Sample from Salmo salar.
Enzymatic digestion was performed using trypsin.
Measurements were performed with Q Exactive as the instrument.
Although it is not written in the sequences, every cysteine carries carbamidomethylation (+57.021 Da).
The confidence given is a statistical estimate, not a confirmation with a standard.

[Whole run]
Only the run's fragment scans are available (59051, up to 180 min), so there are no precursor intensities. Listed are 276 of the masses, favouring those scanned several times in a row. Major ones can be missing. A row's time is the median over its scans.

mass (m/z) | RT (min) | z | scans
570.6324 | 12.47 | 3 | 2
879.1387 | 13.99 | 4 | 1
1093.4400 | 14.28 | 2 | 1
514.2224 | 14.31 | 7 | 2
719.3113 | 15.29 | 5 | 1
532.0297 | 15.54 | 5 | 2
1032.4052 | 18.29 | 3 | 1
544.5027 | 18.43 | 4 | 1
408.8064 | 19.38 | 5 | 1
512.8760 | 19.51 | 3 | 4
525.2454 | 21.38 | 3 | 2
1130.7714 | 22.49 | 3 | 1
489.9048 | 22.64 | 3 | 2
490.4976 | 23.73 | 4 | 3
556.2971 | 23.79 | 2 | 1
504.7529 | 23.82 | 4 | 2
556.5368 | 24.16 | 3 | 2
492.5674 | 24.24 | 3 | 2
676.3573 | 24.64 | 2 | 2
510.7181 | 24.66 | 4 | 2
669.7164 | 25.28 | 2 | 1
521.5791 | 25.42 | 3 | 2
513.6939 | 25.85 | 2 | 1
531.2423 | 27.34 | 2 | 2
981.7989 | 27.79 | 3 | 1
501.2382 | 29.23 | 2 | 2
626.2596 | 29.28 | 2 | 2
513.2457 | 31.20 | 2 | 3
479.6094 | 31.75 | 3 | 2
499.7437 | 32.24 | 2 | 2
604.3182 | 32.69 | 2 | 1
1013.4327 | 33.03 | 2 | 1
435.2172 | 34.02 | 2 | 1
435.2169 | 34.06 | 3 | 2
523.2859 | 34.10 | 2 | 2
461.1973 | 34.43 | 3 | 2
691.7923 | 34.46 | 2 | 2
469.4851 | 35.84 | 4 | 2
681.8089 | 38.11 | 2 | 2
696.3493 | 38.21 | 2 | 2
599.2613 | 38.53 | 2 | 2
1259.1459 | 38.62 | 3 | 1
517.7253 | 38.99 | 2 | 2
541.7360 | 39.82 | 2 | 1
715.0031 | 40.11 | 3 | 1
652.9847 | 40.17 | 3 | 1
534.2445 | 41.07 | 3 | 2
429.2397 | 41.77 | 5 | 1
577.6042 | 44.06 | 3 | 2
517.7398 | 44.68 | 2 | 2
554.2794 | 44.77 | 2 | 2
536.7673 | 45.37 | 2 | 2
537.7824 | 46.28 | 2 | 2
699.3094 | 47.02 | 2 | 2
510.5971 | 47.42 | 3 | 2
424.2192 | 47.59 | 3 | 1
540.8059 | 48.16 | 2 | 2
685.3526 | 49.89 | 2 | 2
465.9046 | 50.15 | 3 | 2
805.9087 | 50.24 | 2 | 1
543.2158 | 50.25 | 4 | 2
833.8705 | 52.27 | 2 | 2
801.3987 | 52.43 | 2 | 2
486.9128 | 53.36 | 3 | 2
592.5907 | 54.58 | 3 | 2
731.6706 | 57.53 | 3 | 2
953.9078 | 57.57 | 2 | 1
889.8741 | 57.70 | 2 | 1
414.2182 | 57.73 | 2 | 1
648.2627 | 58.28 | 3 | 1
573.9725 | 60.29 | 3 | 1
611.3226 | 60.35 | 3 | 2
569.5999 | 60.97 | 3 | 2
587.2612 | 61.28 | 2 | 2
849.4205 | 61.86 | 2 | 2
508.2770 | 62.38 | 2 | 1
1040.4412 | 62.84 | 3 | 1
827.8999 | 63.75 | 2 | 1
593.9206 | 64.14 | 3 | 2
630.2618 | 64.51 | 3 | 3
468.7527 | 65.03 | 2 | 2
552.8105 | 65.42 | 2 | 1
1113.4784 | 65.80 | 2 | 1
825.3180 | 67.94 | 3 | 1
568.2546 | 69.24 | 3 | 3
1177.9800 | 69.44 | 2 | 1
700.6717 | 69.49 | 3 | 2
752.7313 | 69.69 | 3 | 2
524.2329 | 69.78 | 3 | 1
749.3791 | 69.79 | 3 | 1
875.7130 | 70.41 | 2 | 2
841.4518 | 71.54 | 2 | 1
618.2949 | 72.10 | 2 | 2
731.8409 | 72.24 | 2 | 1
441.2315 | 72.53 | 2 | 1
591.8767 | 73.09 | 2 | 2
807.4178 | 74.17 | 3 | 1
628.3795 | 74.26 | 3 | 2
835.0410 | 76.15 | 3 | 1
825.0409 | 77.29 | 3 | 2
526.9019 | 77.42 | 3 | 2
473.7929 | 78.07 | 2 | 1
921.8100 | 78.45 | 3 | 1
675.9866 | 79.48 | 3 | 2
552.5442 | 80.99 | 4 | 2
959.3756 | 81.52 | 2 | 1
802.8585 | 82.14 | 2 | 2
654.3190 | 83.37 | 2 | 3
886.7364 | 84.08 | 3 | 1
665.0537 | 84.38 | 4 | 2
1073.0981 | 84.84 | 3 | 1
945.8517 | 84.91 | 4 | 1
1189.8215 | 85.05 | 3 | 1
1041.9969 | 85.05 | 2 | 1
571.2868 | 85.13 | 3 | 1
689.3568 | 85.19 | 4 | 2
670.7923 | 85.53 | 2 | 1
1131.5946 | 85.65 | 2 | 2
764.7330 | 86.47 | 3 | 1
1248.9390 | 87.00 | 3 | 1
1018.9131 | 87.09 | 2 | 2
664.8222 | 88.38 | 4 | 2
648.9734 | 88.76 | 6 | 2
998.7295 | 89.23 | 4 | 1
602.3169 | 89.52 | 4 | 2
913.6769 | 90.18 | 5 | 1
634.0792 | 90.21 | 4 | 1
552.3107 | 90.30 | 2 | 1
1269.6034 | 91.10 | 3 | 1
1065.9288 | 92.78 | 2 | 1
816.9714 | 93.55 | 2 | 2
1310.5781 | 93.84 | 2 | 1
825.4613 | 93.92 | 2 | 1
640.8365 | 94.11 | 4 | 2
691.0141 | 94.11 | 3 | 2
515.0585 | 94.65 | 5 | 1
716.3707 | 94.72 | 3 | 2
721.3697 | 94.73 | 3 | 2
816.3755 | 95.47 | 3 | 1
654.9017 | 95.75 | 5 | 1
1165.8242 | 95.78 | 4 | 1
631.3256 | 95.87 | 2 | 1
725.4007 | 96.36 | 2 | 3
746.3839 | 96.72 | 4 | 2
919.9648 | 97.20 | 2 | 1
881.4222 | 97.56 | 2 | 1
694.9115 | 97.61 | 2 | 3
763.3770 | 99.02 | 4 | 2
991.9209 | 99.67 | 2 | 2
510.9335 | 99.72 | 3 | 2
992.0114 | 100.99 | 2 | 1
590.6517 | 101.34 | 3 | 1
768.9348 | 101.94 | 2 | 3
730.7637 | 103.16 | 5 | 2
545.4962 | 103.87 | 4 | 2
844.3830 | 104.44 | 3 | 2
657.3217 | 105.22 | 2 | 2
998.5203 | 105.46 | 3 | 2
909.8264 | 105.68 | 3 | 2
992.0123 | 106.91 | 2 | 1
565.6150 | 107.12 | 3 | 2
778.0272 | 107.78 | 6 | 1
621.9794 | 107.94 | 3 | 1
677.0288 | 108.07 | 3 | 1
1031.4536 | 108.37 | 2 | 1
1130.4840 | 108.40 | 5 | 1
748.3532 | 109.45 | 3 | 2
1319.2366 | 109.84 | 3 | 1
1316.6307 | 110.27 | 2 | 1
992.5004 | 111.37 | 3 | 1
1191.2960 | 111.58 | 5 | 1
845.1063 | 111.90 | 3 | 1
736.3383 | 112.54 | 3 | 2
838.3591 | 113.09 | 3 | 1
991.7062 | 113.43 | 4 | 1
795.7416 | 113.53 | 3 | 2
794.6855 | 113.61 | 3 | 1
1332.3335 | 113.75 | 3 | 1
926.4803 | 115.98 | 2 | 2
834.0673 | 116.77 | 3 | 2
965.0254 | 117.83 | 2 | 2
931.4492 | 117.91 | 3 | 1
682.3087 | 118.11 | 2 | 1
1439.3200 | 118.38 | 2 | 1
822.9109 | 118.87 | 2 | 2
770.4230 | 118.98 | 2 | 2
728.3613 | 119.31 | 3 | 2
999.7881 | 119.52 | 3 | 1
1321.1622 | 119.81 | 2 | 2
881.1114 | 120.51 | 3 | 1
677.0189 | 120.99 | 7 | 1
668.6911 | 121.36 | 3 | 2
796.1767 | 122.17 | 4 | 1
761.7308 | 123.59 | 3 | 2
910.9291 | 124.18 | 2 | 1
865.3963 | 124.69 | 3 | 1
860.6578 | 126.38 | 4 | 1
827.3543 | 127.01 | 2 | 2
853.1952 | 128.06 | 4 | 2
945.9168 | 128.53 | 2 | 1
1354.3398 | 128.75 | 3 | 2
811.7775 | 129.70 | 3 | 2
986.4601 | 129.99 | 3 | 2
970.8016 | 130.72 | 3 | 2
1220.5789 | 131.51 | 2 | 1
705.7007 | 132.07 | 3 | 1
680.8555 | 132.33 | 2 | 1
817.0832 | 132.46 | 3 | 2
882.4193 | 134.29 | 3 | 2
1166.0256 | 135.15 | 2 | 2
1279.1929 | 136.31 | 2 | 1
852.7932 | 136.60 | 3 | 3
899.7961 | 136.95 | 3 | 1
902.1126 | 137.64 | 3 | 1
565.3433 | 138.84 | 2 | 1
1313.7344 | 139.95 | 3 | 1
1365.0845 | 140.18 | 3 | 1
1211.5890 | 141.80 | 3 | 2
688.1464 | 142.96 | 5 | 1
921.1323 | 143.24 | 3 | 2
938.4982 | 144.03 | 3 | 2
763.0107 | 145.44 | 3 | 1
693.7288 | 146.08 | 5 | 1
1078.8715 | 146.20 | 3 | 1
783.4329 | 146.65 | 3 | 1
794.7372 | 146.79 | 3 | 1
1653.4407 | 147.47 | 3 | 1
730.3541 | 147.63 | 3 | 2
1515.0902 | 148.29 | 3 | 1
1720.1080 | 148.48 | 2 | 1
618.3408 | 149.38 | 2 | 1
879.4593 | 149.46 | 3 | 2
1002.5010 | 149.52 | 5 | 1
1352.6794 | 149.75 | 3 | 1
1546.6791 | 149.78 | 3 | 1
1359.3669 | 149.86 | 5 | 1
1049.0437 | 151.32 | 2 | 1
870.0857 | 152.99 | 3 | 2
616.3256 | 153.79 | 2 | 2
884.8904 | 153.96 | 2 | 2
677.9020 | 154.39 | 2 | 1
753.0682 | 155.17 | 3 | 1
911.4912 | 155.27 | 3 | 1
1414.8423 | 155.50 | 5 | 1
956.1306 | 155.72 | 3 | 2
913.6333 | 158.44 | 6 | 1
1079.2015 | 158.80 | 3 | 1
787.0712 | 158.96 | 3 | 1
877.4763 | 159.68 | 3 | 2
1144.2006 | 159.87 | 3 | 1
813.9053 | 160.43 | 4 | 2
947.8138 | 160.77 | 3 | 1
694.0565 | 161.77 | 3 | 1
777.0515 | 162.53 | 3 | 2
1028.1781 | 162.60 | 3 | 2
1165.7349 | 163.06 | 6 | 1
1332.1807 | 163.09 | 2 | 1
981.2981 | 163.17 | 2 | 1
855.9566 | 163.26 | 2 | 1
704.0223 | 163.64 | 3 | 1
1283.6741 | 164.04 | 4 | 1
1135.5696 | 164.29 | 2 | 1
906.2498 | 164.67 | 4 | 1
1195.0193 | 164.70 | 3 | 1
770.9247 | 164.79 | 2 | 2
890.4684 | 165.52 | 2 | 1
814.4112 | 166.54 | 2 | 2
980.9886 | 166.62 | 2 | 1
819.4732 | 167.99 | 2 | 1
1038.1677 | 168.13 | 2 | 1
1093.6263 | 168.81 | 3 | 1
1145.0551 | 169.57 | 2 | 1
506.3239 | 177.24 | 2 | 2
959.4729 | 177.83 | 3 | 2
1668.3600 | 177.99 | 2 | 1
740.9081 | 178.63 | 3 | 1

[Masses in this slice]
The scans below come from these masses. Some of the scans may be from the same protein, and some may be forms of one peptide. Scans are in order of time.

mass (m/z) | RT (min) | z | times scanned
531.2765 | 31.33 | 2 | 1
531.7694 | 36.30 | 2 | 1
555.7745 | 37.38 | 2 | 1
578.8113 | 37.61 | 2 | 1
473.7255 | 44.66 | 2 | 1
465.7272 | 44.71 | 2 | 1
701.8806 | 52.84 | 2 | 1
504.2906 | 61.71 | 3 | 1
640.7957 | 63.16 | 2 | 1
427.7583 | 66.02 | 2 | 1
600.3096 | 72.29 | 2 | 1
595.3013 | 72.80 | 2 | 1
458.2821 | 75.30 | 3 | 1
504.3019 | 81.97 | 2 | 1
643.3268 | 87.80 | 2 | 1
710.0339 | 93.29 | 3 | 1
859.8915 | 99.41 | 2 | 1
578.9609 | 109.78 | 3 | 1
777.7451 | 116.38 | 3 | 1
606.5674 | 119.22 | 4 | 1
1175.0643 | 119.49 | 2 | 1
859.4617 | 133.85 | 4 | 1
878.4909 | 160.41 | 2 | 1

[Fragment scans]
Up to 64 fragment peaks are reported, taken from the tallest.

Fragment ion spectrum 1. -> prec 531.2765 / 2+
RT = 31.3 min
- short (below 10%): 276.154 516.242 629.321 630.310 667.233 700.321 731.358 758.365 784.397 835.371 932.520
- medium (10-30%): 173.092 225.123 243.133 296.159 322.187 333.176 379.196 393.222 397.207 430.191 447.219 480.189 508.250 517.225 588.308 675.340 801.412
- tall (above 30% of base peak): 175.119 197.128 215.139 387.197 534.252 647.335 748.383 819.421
Ion assignments:
m/z 276.154: y(2)+
m/z 333.176: y(3)+
m/z 447.219: y(4)+
m/z 534.252: y(5)+
m/z 647.335: y(6)+
m/z 748.383: y(7)+
m/z 819.421: y(8)+
m/z 243.133: b(2)+
m/z 430.191: y(4)-NH3+
m/z 516.242: y(5)-H2O+
m/z 517.225: y(5)-NH3+
m/z 629.321: y(6)-H2O+
m/z 630.310: y(6)-NH3+
m/z 731.358: y(7)-NH3+
m/z 801.412: y(8)-H2O+
m/z 225.123: b(2)-H2O+
m/z 296.159: b(3)-H2O+
m/z 397.207: b(4)-H2O+
m/z 215.139: a(2)+
m/z 173.092: int. AT
Proposed peptide: ELATLSNGEK
Probability correct: 0.99

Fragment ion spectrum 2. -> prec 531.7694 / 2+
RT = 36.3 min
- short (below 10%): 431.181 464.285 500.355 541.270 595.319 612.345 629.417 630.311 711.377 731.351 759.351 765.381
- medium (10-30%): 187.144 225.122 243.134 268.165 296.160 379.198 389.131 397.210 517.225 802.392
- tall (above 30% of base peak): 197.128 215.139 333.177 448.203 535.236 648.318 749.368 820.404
Against scan 1, this peptide measures about 0.99 Da heavier. Shared peaks include that scan's b(2)+ and y(3)+. Moved by the same mass: that scan's y(4)+ to 448.203, y(5)+ to 535.236, y(6)+ to 648.318, y(7)+ to 749.368, y(8)+ to 820.404.
Ion assignments:
m/z 333.177: y(3)+
m/z 448.203: y(4)+
m/z 535.236: y(5)+
m/z 648.318: y(6)+
m/z 749.368: y(7)+
m/z 820.404: y(8)+
m/z 243.134: b(2)+
m/z 431.181: y(4)-NH3+
m/z 517.225: y(5)-H2O+
m/z 630.311: y(6)-H2O+
m/z 731.351: y(7)-H2O+
m/z 802.392: y(8)-H2O+
m/z 225.122: b(2)-H2O+
m/z 296.160: b(3)-H2O+
m/z 397.210: b(4)-H2O+
m/z 215.139: a(2)+
m/z 389.131: int. SN[+0.9840]GE
Proposed peptide: ELATLSN[+0.9840]GEK
Probability correct: 0.99

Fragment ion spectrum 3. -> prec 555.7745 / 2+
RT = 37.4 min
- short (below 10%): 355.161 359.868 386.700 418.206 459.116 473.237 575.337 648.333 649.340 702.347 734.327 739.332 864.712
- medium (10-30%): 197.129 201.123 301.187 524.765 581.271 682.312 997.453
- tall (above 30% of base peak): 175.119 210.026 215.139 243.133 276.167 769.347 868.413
Ion assignments:
m/z 175.119: y(1)+
m/z 418.206: y(3)+
m/z 581.271: y(4)+
m/z 682.312: y(5)+
m/z 769.347: y(6)+
m/z 868.413: y(7)+
m/z 997.453: y(8)+
m/z 243.133: b(2)+
m/z 215.139: a(2)+
Proposed peptide: LEVSTYNER
Probability correct: 0.99

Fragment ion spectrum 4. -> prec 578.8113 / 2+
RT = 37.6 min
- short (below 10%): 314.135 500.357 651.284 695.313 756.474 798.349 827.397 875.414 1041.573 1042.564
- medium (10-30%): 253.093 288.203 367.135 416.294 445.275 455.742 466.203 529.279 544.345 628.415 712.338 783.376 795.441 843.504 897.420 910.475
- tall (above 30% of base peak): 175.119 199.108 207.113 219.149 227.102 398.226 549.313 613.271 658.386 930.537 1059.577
Ion assignments:
m/z 445.275: y(4)+
m/z 544.345: y(5)+
m/z 658.386: y(6)+
m/z 795.441: y(7)+
m/z 398.226: y(7)++
m/z 910.475: y(8)+
m/z 455.742: y(8)++
m/z 529.279: y(9)++
m/z 613.271: b(5)+
m/z 712.338: b(6)+
m/z 783.376: b(7)+
m/z 897.420: b(8)+
m/z 695.313: b(6)-NH3+
m/z 219.149: a(2)+
m/z 367.135: int. DHN
m/z 466.203: int. DHNV
Proposed peptide: VFDHNVANLK
Probability correct: 0.99

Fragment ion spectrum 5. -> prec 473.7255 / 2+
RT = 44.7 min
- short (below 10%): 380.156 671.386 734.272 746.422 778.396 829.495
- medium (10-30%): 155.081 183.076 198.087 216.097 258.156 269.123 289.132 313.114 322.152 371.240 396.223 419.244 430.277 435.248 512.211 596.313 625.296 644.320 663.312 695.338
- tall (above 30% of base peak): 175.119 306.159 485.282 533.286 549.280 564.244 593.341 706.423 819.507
Ion assignments:
m/z 175.119: y(1)+
m/z 322.152: y(2)+
m/z 549.280: y(4)+
m/z 183.076: b(2)+
m/z 512.211: b(5)+
m/z 625.296: b(6)+
m/z 258.156: y(2)-CH4SO+
m/z 371.240: y(3)-CH4SO+
m/z 485.282: y(4)-CH4SO+
m/z 380.156: b(4)-H2O+
m/z 155.081: a(2)+
Proposed peptide: [-17.0265]-QASQNIM[+15.9949]R
Probability correct: 0.99

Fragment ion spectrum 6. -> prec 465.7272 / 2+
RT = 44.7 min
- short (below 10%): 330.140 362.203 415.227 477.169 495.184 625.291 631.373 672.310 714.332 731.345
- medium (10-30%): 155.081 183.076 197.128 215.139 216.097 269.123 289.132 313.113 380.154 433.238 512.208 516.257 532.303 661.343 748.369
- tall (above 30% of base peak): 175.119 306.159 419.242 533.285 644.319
Relative to scan 5, the neutral mass is about 16.00 Da lighter. Shared peaks include that scan's b(2)+, b(5)+, b(6)+ and y(1)+. Moved by the same mass: that scan's y(2)+ to 306.159, y(4)+ to 533.285.
Ion assignments:
m/z 175.119: y(1)+
m/z 306.159: y(2)+
m/z 419.242: y(3)+
m/z 533.285: y(4)+
m/z 661.343: y(5)+
m/z 748.369: y(6)+
m/z 183.076: b(2)+
m/z 512.208: b(5)+
m/z 625.291: b(6)+
m/z 289.132: y(2)-NH3+
m/z 516.257: y(4)-NH3+
m/z 644.319: y(5)-NH3+
m/z 731.345: y(6)-NH3+
m/z 380.154: b(4)-H2O+
m/z 495.184: b(5)-NH3+
m/z 155.081: a(2)+
m/z 216.097: int. SQ
m/z 330.140: int. SQN
Proposed peptide: [-17.0265]-QASQNIMR
Probability correct: 0.99

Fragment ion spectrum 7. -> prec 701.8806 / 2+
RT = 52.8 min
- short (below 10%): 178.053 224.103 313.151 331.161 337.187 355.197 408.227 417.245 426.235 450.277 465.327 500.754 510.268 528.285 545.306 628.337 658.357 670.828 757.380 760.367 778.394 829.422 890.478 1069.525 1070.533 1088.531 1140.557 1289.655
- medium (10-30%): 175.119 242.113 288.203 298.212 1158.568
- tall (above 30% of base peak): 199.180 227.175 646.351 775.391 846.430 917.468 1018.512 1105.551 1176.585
Ion assignments:
m/z 175.119: y(1)+
m/z 288.203: y(2)+
m/z 417.245: y(3)+
m/z 545.306: y(4)+
m/z 646.351: y(5)+
m/z 775.391: y(6)+
m/z 846.430: y(7)+
m/z 917.468: y(8)+
m/z 1018.512: y(9)+
m/z 1105.551: y(10)+
m/z 1176.585: y(11)+
m/z 227.175: b(2)+
m/z 298.212: b(3)+
m/z 628.337: y(5)-H2O+
m/z 757.380: y(6)-H2O+
m/z 500.754: y(9)-H2O++
m/z 1158.568: y(11)-H2O+
m/z 199.180: a(2)+
m/z 331.161: int. ASTA
Proposed peptide: ILASTAAETQELR
Probability correct: 0.99

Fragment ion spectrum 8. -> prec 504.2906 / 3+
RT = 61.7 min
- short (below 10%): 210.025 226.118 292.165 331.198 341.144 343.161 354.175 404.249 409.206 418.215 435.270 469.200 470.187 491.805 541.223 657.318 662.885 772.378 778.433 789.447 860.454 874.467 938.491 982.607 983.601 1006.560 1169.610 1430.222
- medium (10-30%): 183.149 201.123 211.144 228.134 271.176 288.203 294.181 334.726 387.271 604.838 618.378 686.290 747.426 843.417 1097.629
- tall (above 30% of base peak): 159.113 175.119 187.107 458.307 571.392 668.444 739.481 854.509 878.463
Ion assignments:
m/z 175.119: y(1)+
m/z 288.203: y(2)+
m/z 387.271: y(3)+
m/z 458.307: y(4)+
m/z 571.392: y(5)+
m/z 668.444: y(6)+
m/z 334.726: y(6)++
m/z 739.481: y(7)+
m/z 854.509: y(8)+
m/z 982.607: y(9)+
m/z 491.805: y(9)++
m/z 1097.629: y(10)+
m/z 662.885: y(12)++
m/z 187.107: b(2)+
m/z 772.378: b(7)+
m/z 843.417: b(8)+
m/z 271.176: y(2)-NH3+
m/z 604.838: y(11)-NH3++
m/z 159.113: a(2)+
m/z 183.149: int. PL-CO
m/z 211.144: int. PL
m/z 228.134: int. VQ
m/z 343.161: int. VQD
Proposed peptide: SVVQDKDAPLAVLR
Probability correct: 0.99
Looks chimeric with: VEDYKMELTGSLK (3+, m/z 504.93): y(4)+ 404.249, y(6)+ 618.378, y(7)+ 747.426, y(8)+ 878.463, y(9)+ 1006.560

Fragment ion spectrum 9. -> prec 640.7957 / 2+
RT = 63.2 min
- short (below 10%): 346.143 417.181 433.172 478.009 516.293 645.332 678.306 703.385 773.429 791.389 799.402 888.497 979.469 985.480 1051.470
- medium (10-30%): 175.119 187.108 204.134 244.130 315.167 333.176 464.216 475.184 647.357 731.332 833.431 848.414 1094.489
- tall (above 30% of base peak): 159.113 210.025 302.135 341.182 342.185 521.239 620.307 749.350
Ion assignments:
m/z 204.134: y(2)+
m/z 333.176: y(3)+
m/z 464.216: y(4)+
m/z 521.239: y(5)+
m/z 620.307: y(6)+
m/z 749.350: y(7)+
m/z 848.414: y(8)+
m/z 979.469: y(9)+
m/z 1094.489: y(10)+
m/z 187.108: b(2)+
m/z 302.135: b(3)+
m/z 433.172: b(4)+
m/z 315.167: y(3)-H2O+
m/z 731.332: y(7)-H2O+
m/z 159.113: a(2)+
m/z 346.143: int. VDM
m/z 417.181: int. EVGM
m/z 475.184: int. DMVE
Proposed peptide: SVDMVEVGMEGK
Probability correct: 0.99

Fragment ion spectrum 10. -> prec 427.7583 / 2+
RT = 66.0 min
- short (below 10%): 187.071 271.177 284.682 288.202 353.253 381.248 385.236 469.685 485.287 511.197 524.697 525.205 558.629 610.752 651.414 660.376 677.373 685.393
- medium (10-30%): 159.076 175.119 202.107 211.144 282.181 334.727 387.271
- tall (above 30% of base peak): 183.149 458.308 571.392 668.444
Against scan 8, this peptide measures about 656.35 Da lighter. Shared peaks include that scan's y(1)+, y(2)+, y(3)+, y(4)+, y(5)+, y(6)+ and y(6)++. Shifted by that mass: that scan's b(8)+ to 187.071 (b(2)+ here).
Ion assignments:
m/z 175.119: y(1)+
m/z 288.202: y(2)+
m/z 387.271: y(3)+
m/z 458.308: y(4)+
m/z 571.392: y(5)+
m/z 668.444: y(6)+
m/z 334.727: y(6)++
m/z 187.071: b(2)+
m/z 271.177: y(2)-NH3+
m/z 651.414: y(6)-NH3+
m/z 159.076: a(2)+
m/z 183.149: int. PL-CO
m/z 211.144: int. PL
m/z 282.181: int. APL
m/z 381.248: int. PLAV
Proposed peptide: DAPLAVLR
Probability correct: 0.99

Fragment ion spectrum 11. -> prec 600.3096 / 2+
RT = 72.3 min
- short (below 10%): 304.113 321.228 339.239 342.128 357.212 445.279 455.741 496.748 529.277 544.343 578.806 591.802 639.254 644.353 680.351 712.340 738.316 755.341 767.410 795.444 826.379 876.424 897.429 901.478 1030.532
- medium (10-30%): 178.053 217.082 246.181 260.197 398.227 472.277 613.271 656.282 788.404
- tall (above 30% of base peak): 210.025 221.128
Relative to scan 4, the neutral mass is about 43.00 Da heavier. Recurring here: that scan's y(4)+, y(5)+, y(7)+, y(7)++, y(8)++ and y(9)++. Moved by the same mass: that scan's b(5)+ to 656.282, b(6)+ to 755.341, b(7)+ to 826.379.
Ion assignments:
m/z 260.197: y(2)+
m/z 445.279: y(4)+
m/z 544.343: y(5)+
m/z 795.444: y(7)+
m/z 398.227: y(7)++
m/z 455.741: y(8)++
m/z 529.277: y(9)++
m/z 656.282: b(5)+
m/z 755.341: b(6)+
m/z 826.379: b(7)+
m/z 357.212: y(3)-NH3+
m/z 639.254: b(5)-NH3+
m/z 738.316: b(6)-NH3+
m/z 591.802: p-NH3++
Proposed peptide: [+43.0058]-VFDHNVANLK
Probability correct: 0.90

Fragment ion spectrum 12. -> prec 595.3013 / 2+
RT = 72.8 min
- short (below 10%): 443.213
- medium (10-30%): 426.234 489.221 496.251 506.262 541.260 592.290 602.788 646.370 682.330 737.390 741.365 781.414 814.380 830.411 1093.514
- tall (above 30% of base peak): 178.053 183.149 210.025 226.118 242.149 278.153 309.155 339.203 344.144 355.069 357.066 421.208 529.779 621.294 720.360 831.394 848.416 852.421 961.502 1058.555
Ion assignments:
m/z 278.153: y(2)+
m/z 506.262: y(4)+
m/z 621.294: y(5)+
m/z 720.360: y(6)+
m/z 848.416: y(7)+
m/z 961.502: y(8)+
m/z 1058.555: y(9)+
m/z 529.779: y(9)++
m/z 830.411: y(7)-H2O+
m/z 831.394: y(7)-NH3+
m/z 242.149: int. LQ
m/z 339.203: int. PLQ
m/z 344.144: int. VN[+0.9840]E
m/z 443.213: int. VN[+0.9840]EV
Proposed peptide: MPLQVN[+0.9840]EVMK
Probability correct: 0.99

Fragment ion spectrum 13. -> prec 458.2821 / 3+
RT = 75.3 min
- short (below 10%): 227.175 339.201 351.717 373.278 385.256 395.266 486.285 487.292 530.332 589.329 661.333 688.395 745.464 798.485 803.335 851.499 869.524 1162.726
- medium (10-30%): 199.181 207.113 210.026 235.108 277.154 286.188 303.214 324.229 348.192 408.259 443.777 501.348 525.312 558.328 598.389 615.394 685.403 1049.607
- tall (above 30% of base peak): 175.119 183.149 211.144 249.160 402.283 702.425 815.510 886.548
Ion assignments:
m/z 175.119: y(1)+
m/z 303.214: y(2)+
m/z 402.283: y(3)+
m/z 501.348: y(4)+
m/z 615.394: y(5)+
m/z 702.425: y(6)+
m/z 351.717: y(6)++
m/z 815.510: y(7)+
m/z 408.259: y(7)++
m/z 886.548: y(8)+
m/z 443.777: y(8)++
m/z 1049.607: y(9)+
m/z 525.312: y(9)++
m/z 211.144: b(2)+
m/z 324.229: b(3)+
m/z 487.292: b(4)+
m/z 558.328: b(5)+
m/z 286.188: y(2)-NH3+
m/z 385.256: y(3)-NH3+
m/z 685.403: y(6)-NH3+
m/z 798.485: y(7)-NH3+
m/z 869.524: y(8)-NH3+
m/z 183.149: a(2)+
m/z 530.332: a(5)+
m/z 199.181: int. IL-CO
m/z 207.113: int. YA-CO
m/z 227.175: int. IL
m/z 235.108: int. YA
m/z 249.160: int. LY-CO
m/z 277.154: int. LY
m/z 348.192: int. LYA
Proposed peptide: PILYALSNVVKR
Probability correct: 0.99

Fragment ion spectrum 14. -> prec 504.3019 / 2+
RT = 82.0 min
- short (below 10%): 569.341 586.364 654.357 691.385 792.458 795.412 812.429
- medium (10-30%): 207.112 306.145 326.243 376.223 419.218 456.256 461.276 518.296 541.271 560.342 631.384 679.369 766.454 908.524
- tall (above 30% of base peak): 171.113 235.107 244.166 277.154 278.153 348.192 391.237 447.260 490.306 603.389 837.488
Ion assignments:
m/z 278.153: y(2)+
m/z 391.237: y(3)+
m/z 490.306: y(4)+
m/z 603.389: y(5)+
m/z 766.454: y(6)+
m/z 837.488: y(7)+
m/z 908.524: y(8)+
m/z 171.113: b(2)+
m/z 518.296: b(5)+
m/z 586.364: y(5)-NH3+
m/z 207.112: int. AY-CO
m/z 235.107: int. AY
m/z 277.154: int. YL
m/z 306.145: int. AAY
m/z 326.243: int. LVL
m/z 348.192: int. AYL
m/z 376.223: int. YLV
m/z 447.260: int. AYLV
Proposed peptide: VAAYLVLMK
Probability correct: 0.99

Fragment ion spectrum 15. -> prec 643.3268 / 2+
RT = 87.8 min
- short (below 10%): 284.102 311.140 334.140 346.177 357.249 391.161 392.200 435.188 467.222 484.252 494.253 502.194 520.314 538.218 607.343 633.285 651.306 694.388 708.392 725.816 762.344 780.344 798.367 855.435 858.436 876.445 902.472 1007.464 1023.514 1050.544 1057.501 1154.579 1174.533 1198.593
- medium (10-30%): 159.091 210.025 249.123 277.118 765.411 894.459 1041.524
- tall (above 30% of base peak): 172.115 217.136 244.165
Ion assignments:
m/z 244.165: y(2)+
m/z 357.249: y(3)+
m/z 520.314: y(4)+
m/z 607.343: y(5)+
m/z 708.392: y(6)+
m/z 765.411: y(7)+
m/z 894.459: y(8)+
m/z 1041.524: y(9)+
m/z 392.200: b(3)+
m/z 876.445: y(8)-H2O+
m/z 1023.514: y(9)-H2O+
m/z 217.136: a(2)+
m/z 249.123: int. FE-CO
m/z 277.118: int. FE
m/z 334.140: int. FEG
m/z 435.188: int. FEGT
Proposed peptide: MLFEGTSYLPK
Probability correct: 0.99

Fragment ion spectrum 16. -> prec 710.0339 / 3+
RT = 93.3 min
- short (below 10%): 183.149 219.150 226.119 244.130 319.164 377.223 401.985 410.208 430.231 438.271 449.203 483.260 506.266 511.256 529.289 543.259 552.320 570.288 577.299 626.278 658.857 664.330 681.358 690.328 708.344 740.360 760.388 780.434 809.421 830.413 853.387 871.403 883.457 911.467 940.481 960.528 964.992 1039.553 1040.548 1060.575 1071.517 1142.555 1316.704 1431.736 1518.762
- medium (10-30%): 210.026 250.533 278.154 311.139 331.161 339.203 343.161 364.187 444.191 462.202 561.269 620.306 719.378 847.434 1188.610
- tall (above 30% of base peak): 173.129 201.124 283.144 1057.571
Ion assignments:
m/z 278.154: y(2)+
m/z 377.223: y(3)+
m/z 506.266: y(4)+
m/z 620.306: y(5)+
m/z 719.378: y(6)+
m/z 847.434: y(7)+
m/z 960.528: y(8)+
m/z 1057.571: y(9)+
m/z 529.289: y(9)++
m/z 1188.610: y(10)+
m/z 1316.704: y(11)+
m/z 658.857: y(11)++
m/z 1431.736: y(12)+
m/z 1518.762: y(13)+
m/z 809.421: y(14)++
m/z 201.124: b(2)+
m/z 364.187: b(3)+
m/z 511.256: b(4)+
m/z 940.481: b(8)+
m/z 1071.517: b(9)+
m/z 830.413: y(7)-NH3+
m/z 1039.553: y(9)-H2O+
m/z 1040.548: y(9)-NH3+
m/z 173.129: a(2)+
m/z 483.260: a(4)+
m/z 244.130: int. DK
m/z 283.144: int. YF-CO
m/z 311.139: int. YF
m/z 331.161: int. SDK
m/z 339.203: int. PLQ
m/z 343.161: int. VNE
m/z 410.208: int. VYF
m/z 430.231: int. VSDK
m/z 438.271: int. PLQV
m/z 449.203: int. FVSD
m/z 462.202: int. SDKM
m/z 681.358: int. PLQVNE
Proposed peptide: TVYFVSDKMPLQVNEVMK
Probability correct: 0.99

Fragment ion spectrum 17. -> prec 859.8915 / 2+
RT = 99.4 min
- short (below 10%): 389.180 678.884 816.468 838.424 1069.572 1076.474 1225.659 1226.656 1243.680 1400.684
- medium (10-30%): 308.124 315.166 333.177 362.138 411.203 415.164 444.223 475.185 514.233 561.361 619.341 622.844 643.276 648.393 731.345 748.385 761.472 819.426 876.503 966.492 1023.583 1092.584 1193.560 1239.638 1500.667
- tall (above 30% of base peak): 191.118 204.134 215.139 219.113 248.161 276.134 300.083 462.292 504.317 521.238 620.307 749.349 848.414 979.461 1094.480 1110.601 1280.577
Against scan 9, this peptide measures about 438.19 Da heavier. Recurring here: scan 9's y(2)+, y(3)+, y(5)+, y(6)+, y(7)+, y(8)+, y(9)+ and y(10)+.
Ion assignments:
m/z 204.134: y(2)+
m/z 333.177: y(3)+
m/z 521.238: y(5)+
m/z 620.307: y(6)+
m/z 749.349: y(7)+
m/z 848.414: y(8)+
m/z 979.461: y(9)+
m/z 1094.480: y(10)+
m/z 1193.560: y(11)+
m/z 1280.577: y(12)+
m/z 1500.667: y(14)+
m/z 219.113: b(2)+
m/z 276.134: b(3)+
m/z 315.166: y(3)-H2O+
m/z 731.345: y(7)-H2O+
m/z 1076.474: y(10)-H2O+
m/z 191.118: a(2)+
m/z 308.124: int. GYS
m/z 475.185: int. DMVE
Proposed peptide: AFGYSVDMVEVGMEGK
Probability correct: 0.99

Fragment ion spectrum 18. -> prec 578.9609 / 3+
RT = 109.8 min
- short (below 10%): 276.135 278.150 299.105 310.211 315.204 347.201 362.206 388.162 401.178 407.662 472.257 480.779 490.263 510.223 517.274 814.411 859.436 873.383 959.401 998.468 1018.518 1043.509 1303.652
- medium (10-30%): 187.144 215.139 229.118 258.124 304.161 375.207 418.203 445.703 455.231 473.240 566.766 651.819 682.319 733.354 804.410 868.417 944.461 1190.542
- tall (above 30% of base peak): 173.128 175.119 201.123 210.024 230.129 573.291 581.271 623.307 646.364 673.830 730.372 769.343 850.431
Relative to scan 3, the neutral mass is about 624.33 Da heavier. Shared peaks include that scan's y(1)+, y(3)+, y(4)+, y(5)+, y(6)+ and y(7)+.
Ion assignments:
m/z 175.119: y(1)+
m/z 304.161: y(2)+
m/z 418.203: y(3)+
m/z 581.271: y(4)+
m/z 682.319: y(5)+
m/z 769.343: y(6)+
m/z 868.417: y(7)+
m/z 510.223: y(8)++
m/z 566.766: y(9)++
m/z 623.307: y(10)++
m/z 673.830: y(11)++
m/z 730.372: y(12)++
m/z 276.135: b(2)+
m/z 490.263: b(4)+
m/z 401.178: y(3)-NH3+
m/z 258.124: b(2)-H2O+
m/z 472.257: b(4)-H2O+
m/z 473.240: b(4)-NH3+
m/z 850.431: b(7)-NH3+
m/z 573.291: p-NH3+++
m/z 187.144: int. LT-CO
m/z 215.139: int. LT
m/z 362.206: int. FLT
Proposed peptide: QFLTLLEVSTYNER plus a sodium ion in place of a proton (+21.982 Da), site not determined
Probability correct: 0.90

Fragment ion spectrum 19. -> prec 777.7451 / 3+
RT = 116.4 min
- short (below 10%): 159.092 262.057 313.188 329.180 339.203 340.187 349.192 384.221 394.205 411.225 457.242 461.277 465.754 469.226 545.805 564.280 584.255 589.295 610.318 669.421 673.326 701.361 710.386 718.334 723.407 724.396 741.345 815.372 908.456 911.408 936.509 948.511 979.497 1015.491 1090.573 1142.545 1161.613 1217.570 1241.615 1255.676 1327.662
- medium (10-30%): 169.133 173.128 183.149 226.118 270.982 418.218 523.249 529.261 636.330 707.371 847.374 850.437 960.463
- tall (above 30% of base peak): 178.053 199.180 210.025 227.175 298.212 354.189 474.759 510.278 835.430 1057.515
Ion assignments:
m/z 589.295: y(5)+
m/z 718.334: y(6)+
m/z 847.374: y(7)+
m/z 960.463: y(8)+
m/z 1057.515: y(9)+
m/z 529.261: y(9)++
m/z 1241.615: y(11)+
m/z 226.118: b(2)+
m/z 394.205: b(4)+
m/z 523.249: b(5)+
m/z 636.330: b(6)+
m/z 707.371: b(7)+
m/z 835.430: b(8)+
m/z 948.511: b(9)+
m/z 1090.573: b(11)+
m/z 1161.613: b(12)+
m/z 329.180: y(3)-NH3+
m/z 457.242: y(4)-NH3+
m/z 313.188: int. LAQ
m/z 340.187: int. PIE
m/z 384.221: int. AQLA
m/z 411.225: int. PAEL
m/z 469.226: int. PIEE
m/z 584.255: int. PIEED
m/z 610.318: int. PAELAQ
Proposed peptide: PQPAELAQLAAALPIEEDQQAK
Probability correct: 0.99

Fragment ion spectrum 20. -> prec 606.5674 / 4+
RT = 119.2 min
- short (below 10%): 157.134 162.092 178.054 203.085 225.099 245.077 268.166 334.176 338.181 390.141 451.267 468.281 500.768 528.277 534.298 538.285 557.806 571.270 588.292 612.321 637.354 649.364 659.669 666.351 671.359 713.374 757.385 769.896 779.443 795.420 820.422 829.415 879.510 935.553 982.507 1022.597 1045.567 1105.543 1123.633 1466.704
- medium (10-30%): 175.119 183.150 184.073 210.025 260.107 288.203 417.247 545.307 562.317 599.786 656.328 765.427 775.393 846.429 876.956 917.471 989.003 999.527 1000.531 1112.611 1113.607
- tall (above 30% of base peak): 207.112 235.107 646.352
Ion assignments: none
Proposed peptide: unidentified

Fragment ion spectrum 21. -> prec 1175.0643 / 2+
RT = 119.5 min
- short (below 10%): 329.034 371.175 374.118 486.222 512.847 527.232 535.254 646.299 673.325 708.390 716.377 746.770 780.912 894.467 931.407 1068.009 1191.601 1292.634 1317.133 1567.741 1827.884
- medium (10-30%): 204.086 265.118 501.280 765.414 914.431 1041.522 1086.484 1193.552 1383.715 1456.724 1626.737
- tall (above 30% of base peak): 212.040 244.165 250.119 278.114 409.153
Compared with scan 15, this peptide measures about 1063.47 Da heavier. Shared peaks include that scan's y(2)+, y(6)+, y(7)+, y(8)+ and y(9)+.
Ion assignments:
m/z 244.165: y(2)+
m/z 708.390: y(6)+
m/z 765.414: y(7)+
m/z 894.467: y(8)+
m/z 1041.522: y(9)+
m/z 1456.724: y(13)+
m/z 1827.884: y(17)+
m/z 278.114: b(2)+
m/z 409.153: b(3)+
m/z 1567.741: y(14)-NH3+
m/z 250.119: a(2)+
Proposed peptide: NYMIGSVQGNMLFEGTSYLPK
Probability correct: 0.90

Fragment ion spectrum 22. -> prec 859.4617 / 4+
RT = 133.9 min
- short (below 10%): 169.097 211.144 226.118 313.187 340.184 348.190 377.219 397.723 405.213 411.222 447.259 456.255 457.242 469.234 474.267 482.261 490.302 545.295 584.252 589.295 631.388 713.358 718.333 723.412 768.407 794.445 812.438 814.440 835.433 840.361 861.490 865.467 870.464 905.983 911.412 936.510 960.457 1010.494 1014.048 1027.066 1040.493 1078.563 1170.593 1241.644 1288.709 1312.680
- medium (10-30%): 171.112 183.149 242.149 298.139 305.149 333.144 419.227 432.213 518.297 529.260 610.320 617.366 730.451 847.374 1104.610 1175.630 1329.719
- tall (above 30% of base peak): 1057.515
Relative to scan 19, this peptide measures about 1103.60 Da heavier. Recurring here: that scan's y(5)+, y(6)+, y(7)+, y(8)+, y(9)+ and y(9)++. Moved by the same mass: that scan's b(2)+ to 1329.719 (b(12)+ here).
Ion assignments:
m/z 474.267: y(4)+
m/z 589.295: y(5)+
m/z 718.333: y(6)+
m/z 847.374: y(7)+
m/z 960.457: y(8)+
m/z 1057.515: y(9)+
m/z 529.260: y(9)++
m/z 1170.593: y(10)+
m/z 1241.644: y(11)+
m/z 1312.680: y(12)+
m/z 171.112: b(2)+
m/z 242.149: b(3)+
m/z 405.213: b(4)+
m/z 518.297: b(5)+
m/z 617.366: b(6)+
m/z 730.451: b(7)+
m/z 861.490: b(8)+
m/z 1104.610: b(10)+
m/z 1329.719: b(12)+
m/z 870.464: b(16)++
m/z 905.983: b(17)++
m/z 456.255: y(4)-H2O+
m/z 457.242: y(4)-NH3+
m/z 1040.493: y(9)-NH3+
m/z 377.219: a(4)+
m/z 490.302: a(5)+
m/z 169.097: int. PA
m/z 183.149: int. LP-CO
m/z 211.144: int. LP
m/z 226.118: int. PQ
m/z 298.139: int. PAE
m/z 313.187: int. LAQ
m/z 340.184: int. PIE
m/z 348.190: int. AYL
m/z 411.222: int. PAEL
m/z 419.227: int. AAYL
m/z 447.259: int. AYLV
m/z 482.261: int. PAELA
m/z 584.252: int. PIEED
m/z 610.320: int. PAELAQ
Proposed peptide: VAAYLVLMKDPQPAELAQLAAALPIEEDQQAK
Probability correct: 0.99

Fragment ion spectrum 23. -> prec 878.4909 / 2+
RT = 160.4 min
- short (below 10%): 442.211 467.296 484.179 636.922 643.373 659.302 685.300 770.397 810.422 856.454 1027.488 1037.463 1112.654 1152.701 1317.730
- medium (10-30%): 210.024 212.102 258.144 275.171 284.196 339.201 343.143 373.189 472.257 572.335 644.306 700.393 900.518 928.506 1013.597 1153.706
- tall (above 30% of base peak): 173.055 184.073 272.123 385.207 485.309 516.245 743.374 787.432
Ion assignments:
m/z 275.171: y(2)+
m/z 485.309: y(4)+
m/z 572.335: y(5)+
m/z 643.373: y(6)+
m/z 700.393: y(7)+
m/z 787.432: y(8)+
m/z 900.518: y(9)+
m/z 1013.597: y(10)+
m/z 1112.654: y(11)+
m/z 173.055: b(1)+
m/z 272.123: b(2)+
m/z 385.207: b(3)+
m/z 516.245: b(4)+
m/z 644.306: b(5)+
m/z 743.374: b(6)+
m/z 856.454: b(7)+
m/z 258.144: y(2)-NH3+
m/z 467.296: y(4)-H2O+
m/z 770.397: y(8)-NH3+
m/z 339.201: int. PLQ
m/z 373.189: int. LMQ
m/z 472.257: int. VLMQ
Proposed peptide: [+43.0058]-EVLMQVILSGASPLQK
Probability correct: 0.45
Next best: [+43.0058]-EVLMQVLLSGASPLQK [0.45]

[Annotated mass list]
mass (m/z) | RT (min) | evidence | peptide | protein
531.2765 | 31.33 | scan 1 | ELATLSNGEK | apobb.1
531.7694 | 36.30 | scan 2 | ELATLSN[+0.9840]GEK | apobb.1
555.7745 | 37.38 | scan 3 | LEVSTYNER | apobb.1
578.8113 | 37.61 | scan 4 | VFDHNVANLK | apobb.1
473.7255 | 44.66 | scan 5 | [-17.0265]-QASQNIM[+15.9949]R | apobb.1
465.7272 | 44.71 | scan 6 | [-17.0265]-QASQNIMR | apobb.1
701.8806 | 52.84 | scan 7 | ILASTAAETQELR | apobb.1
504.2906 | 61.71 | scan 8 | SVVQDKDAPLAVLR | apobb.1
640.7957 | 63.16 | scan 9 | SVDMVEVGMEGK | apobb.1
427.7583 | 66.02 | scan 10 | DAPLAVLR | apobb.1
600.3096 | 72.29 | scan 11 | [+43.0058]-VFDHNVANLK | apobb.1
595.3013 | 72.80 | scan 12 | MPLQVN[+0.9840]EVMK | apobb.1
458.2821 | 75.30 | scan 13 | PILYALSNVVKR | apobb.1
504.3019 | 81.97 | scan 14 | VAAYLVLMK | apobb.1
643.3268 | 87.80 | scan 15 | MLFEGTSYLPK | apobb.1
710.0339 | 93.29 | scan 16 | TVYFVSDKMPLQVNEVMK | apobb.1
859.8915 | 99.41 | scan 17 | AFGYSVDMVEVGMEGK | apobb.1
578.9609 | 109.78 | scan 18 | QFLTLLEVSTYNER with a sodium ion in place of a proton (+21.982 Da) (unlocalised) | apobb.1
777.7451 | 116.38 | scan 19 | PQPAELAQLAAALPIEEDQQAK | apobb.1
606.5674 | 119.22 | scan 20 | unlabelled | -
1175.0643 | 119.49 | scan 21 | NYMIGSVQGNMLFEGTSYLPK | apobb.1
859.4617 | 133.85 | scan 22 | VAAYLVLMKDPQPAELAQLAAALPIEEDQQAK | apobb.1
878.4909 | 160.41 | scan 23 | [+43.0058]-EVLMQVILSGASPLQK (I or L uncertain) | apobb.1

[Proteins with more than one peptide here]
- Scans 1, 2, 3, 4, 5, 6, 7, 8, 9, 10, 11, 12, 13, 14, 15, 16, 17, 18, 19, 21, 22 and 23: 19 peptides of Apolipoprotein B-100 isoform X1 (apobb.1, A0A1S3M8X5). These scans cover residues 272-295, 306-329, 426-437, 527-542, 544-575, 585-597, 621-641, 651-666, 689-706 and 720-727 of its 3630 residues.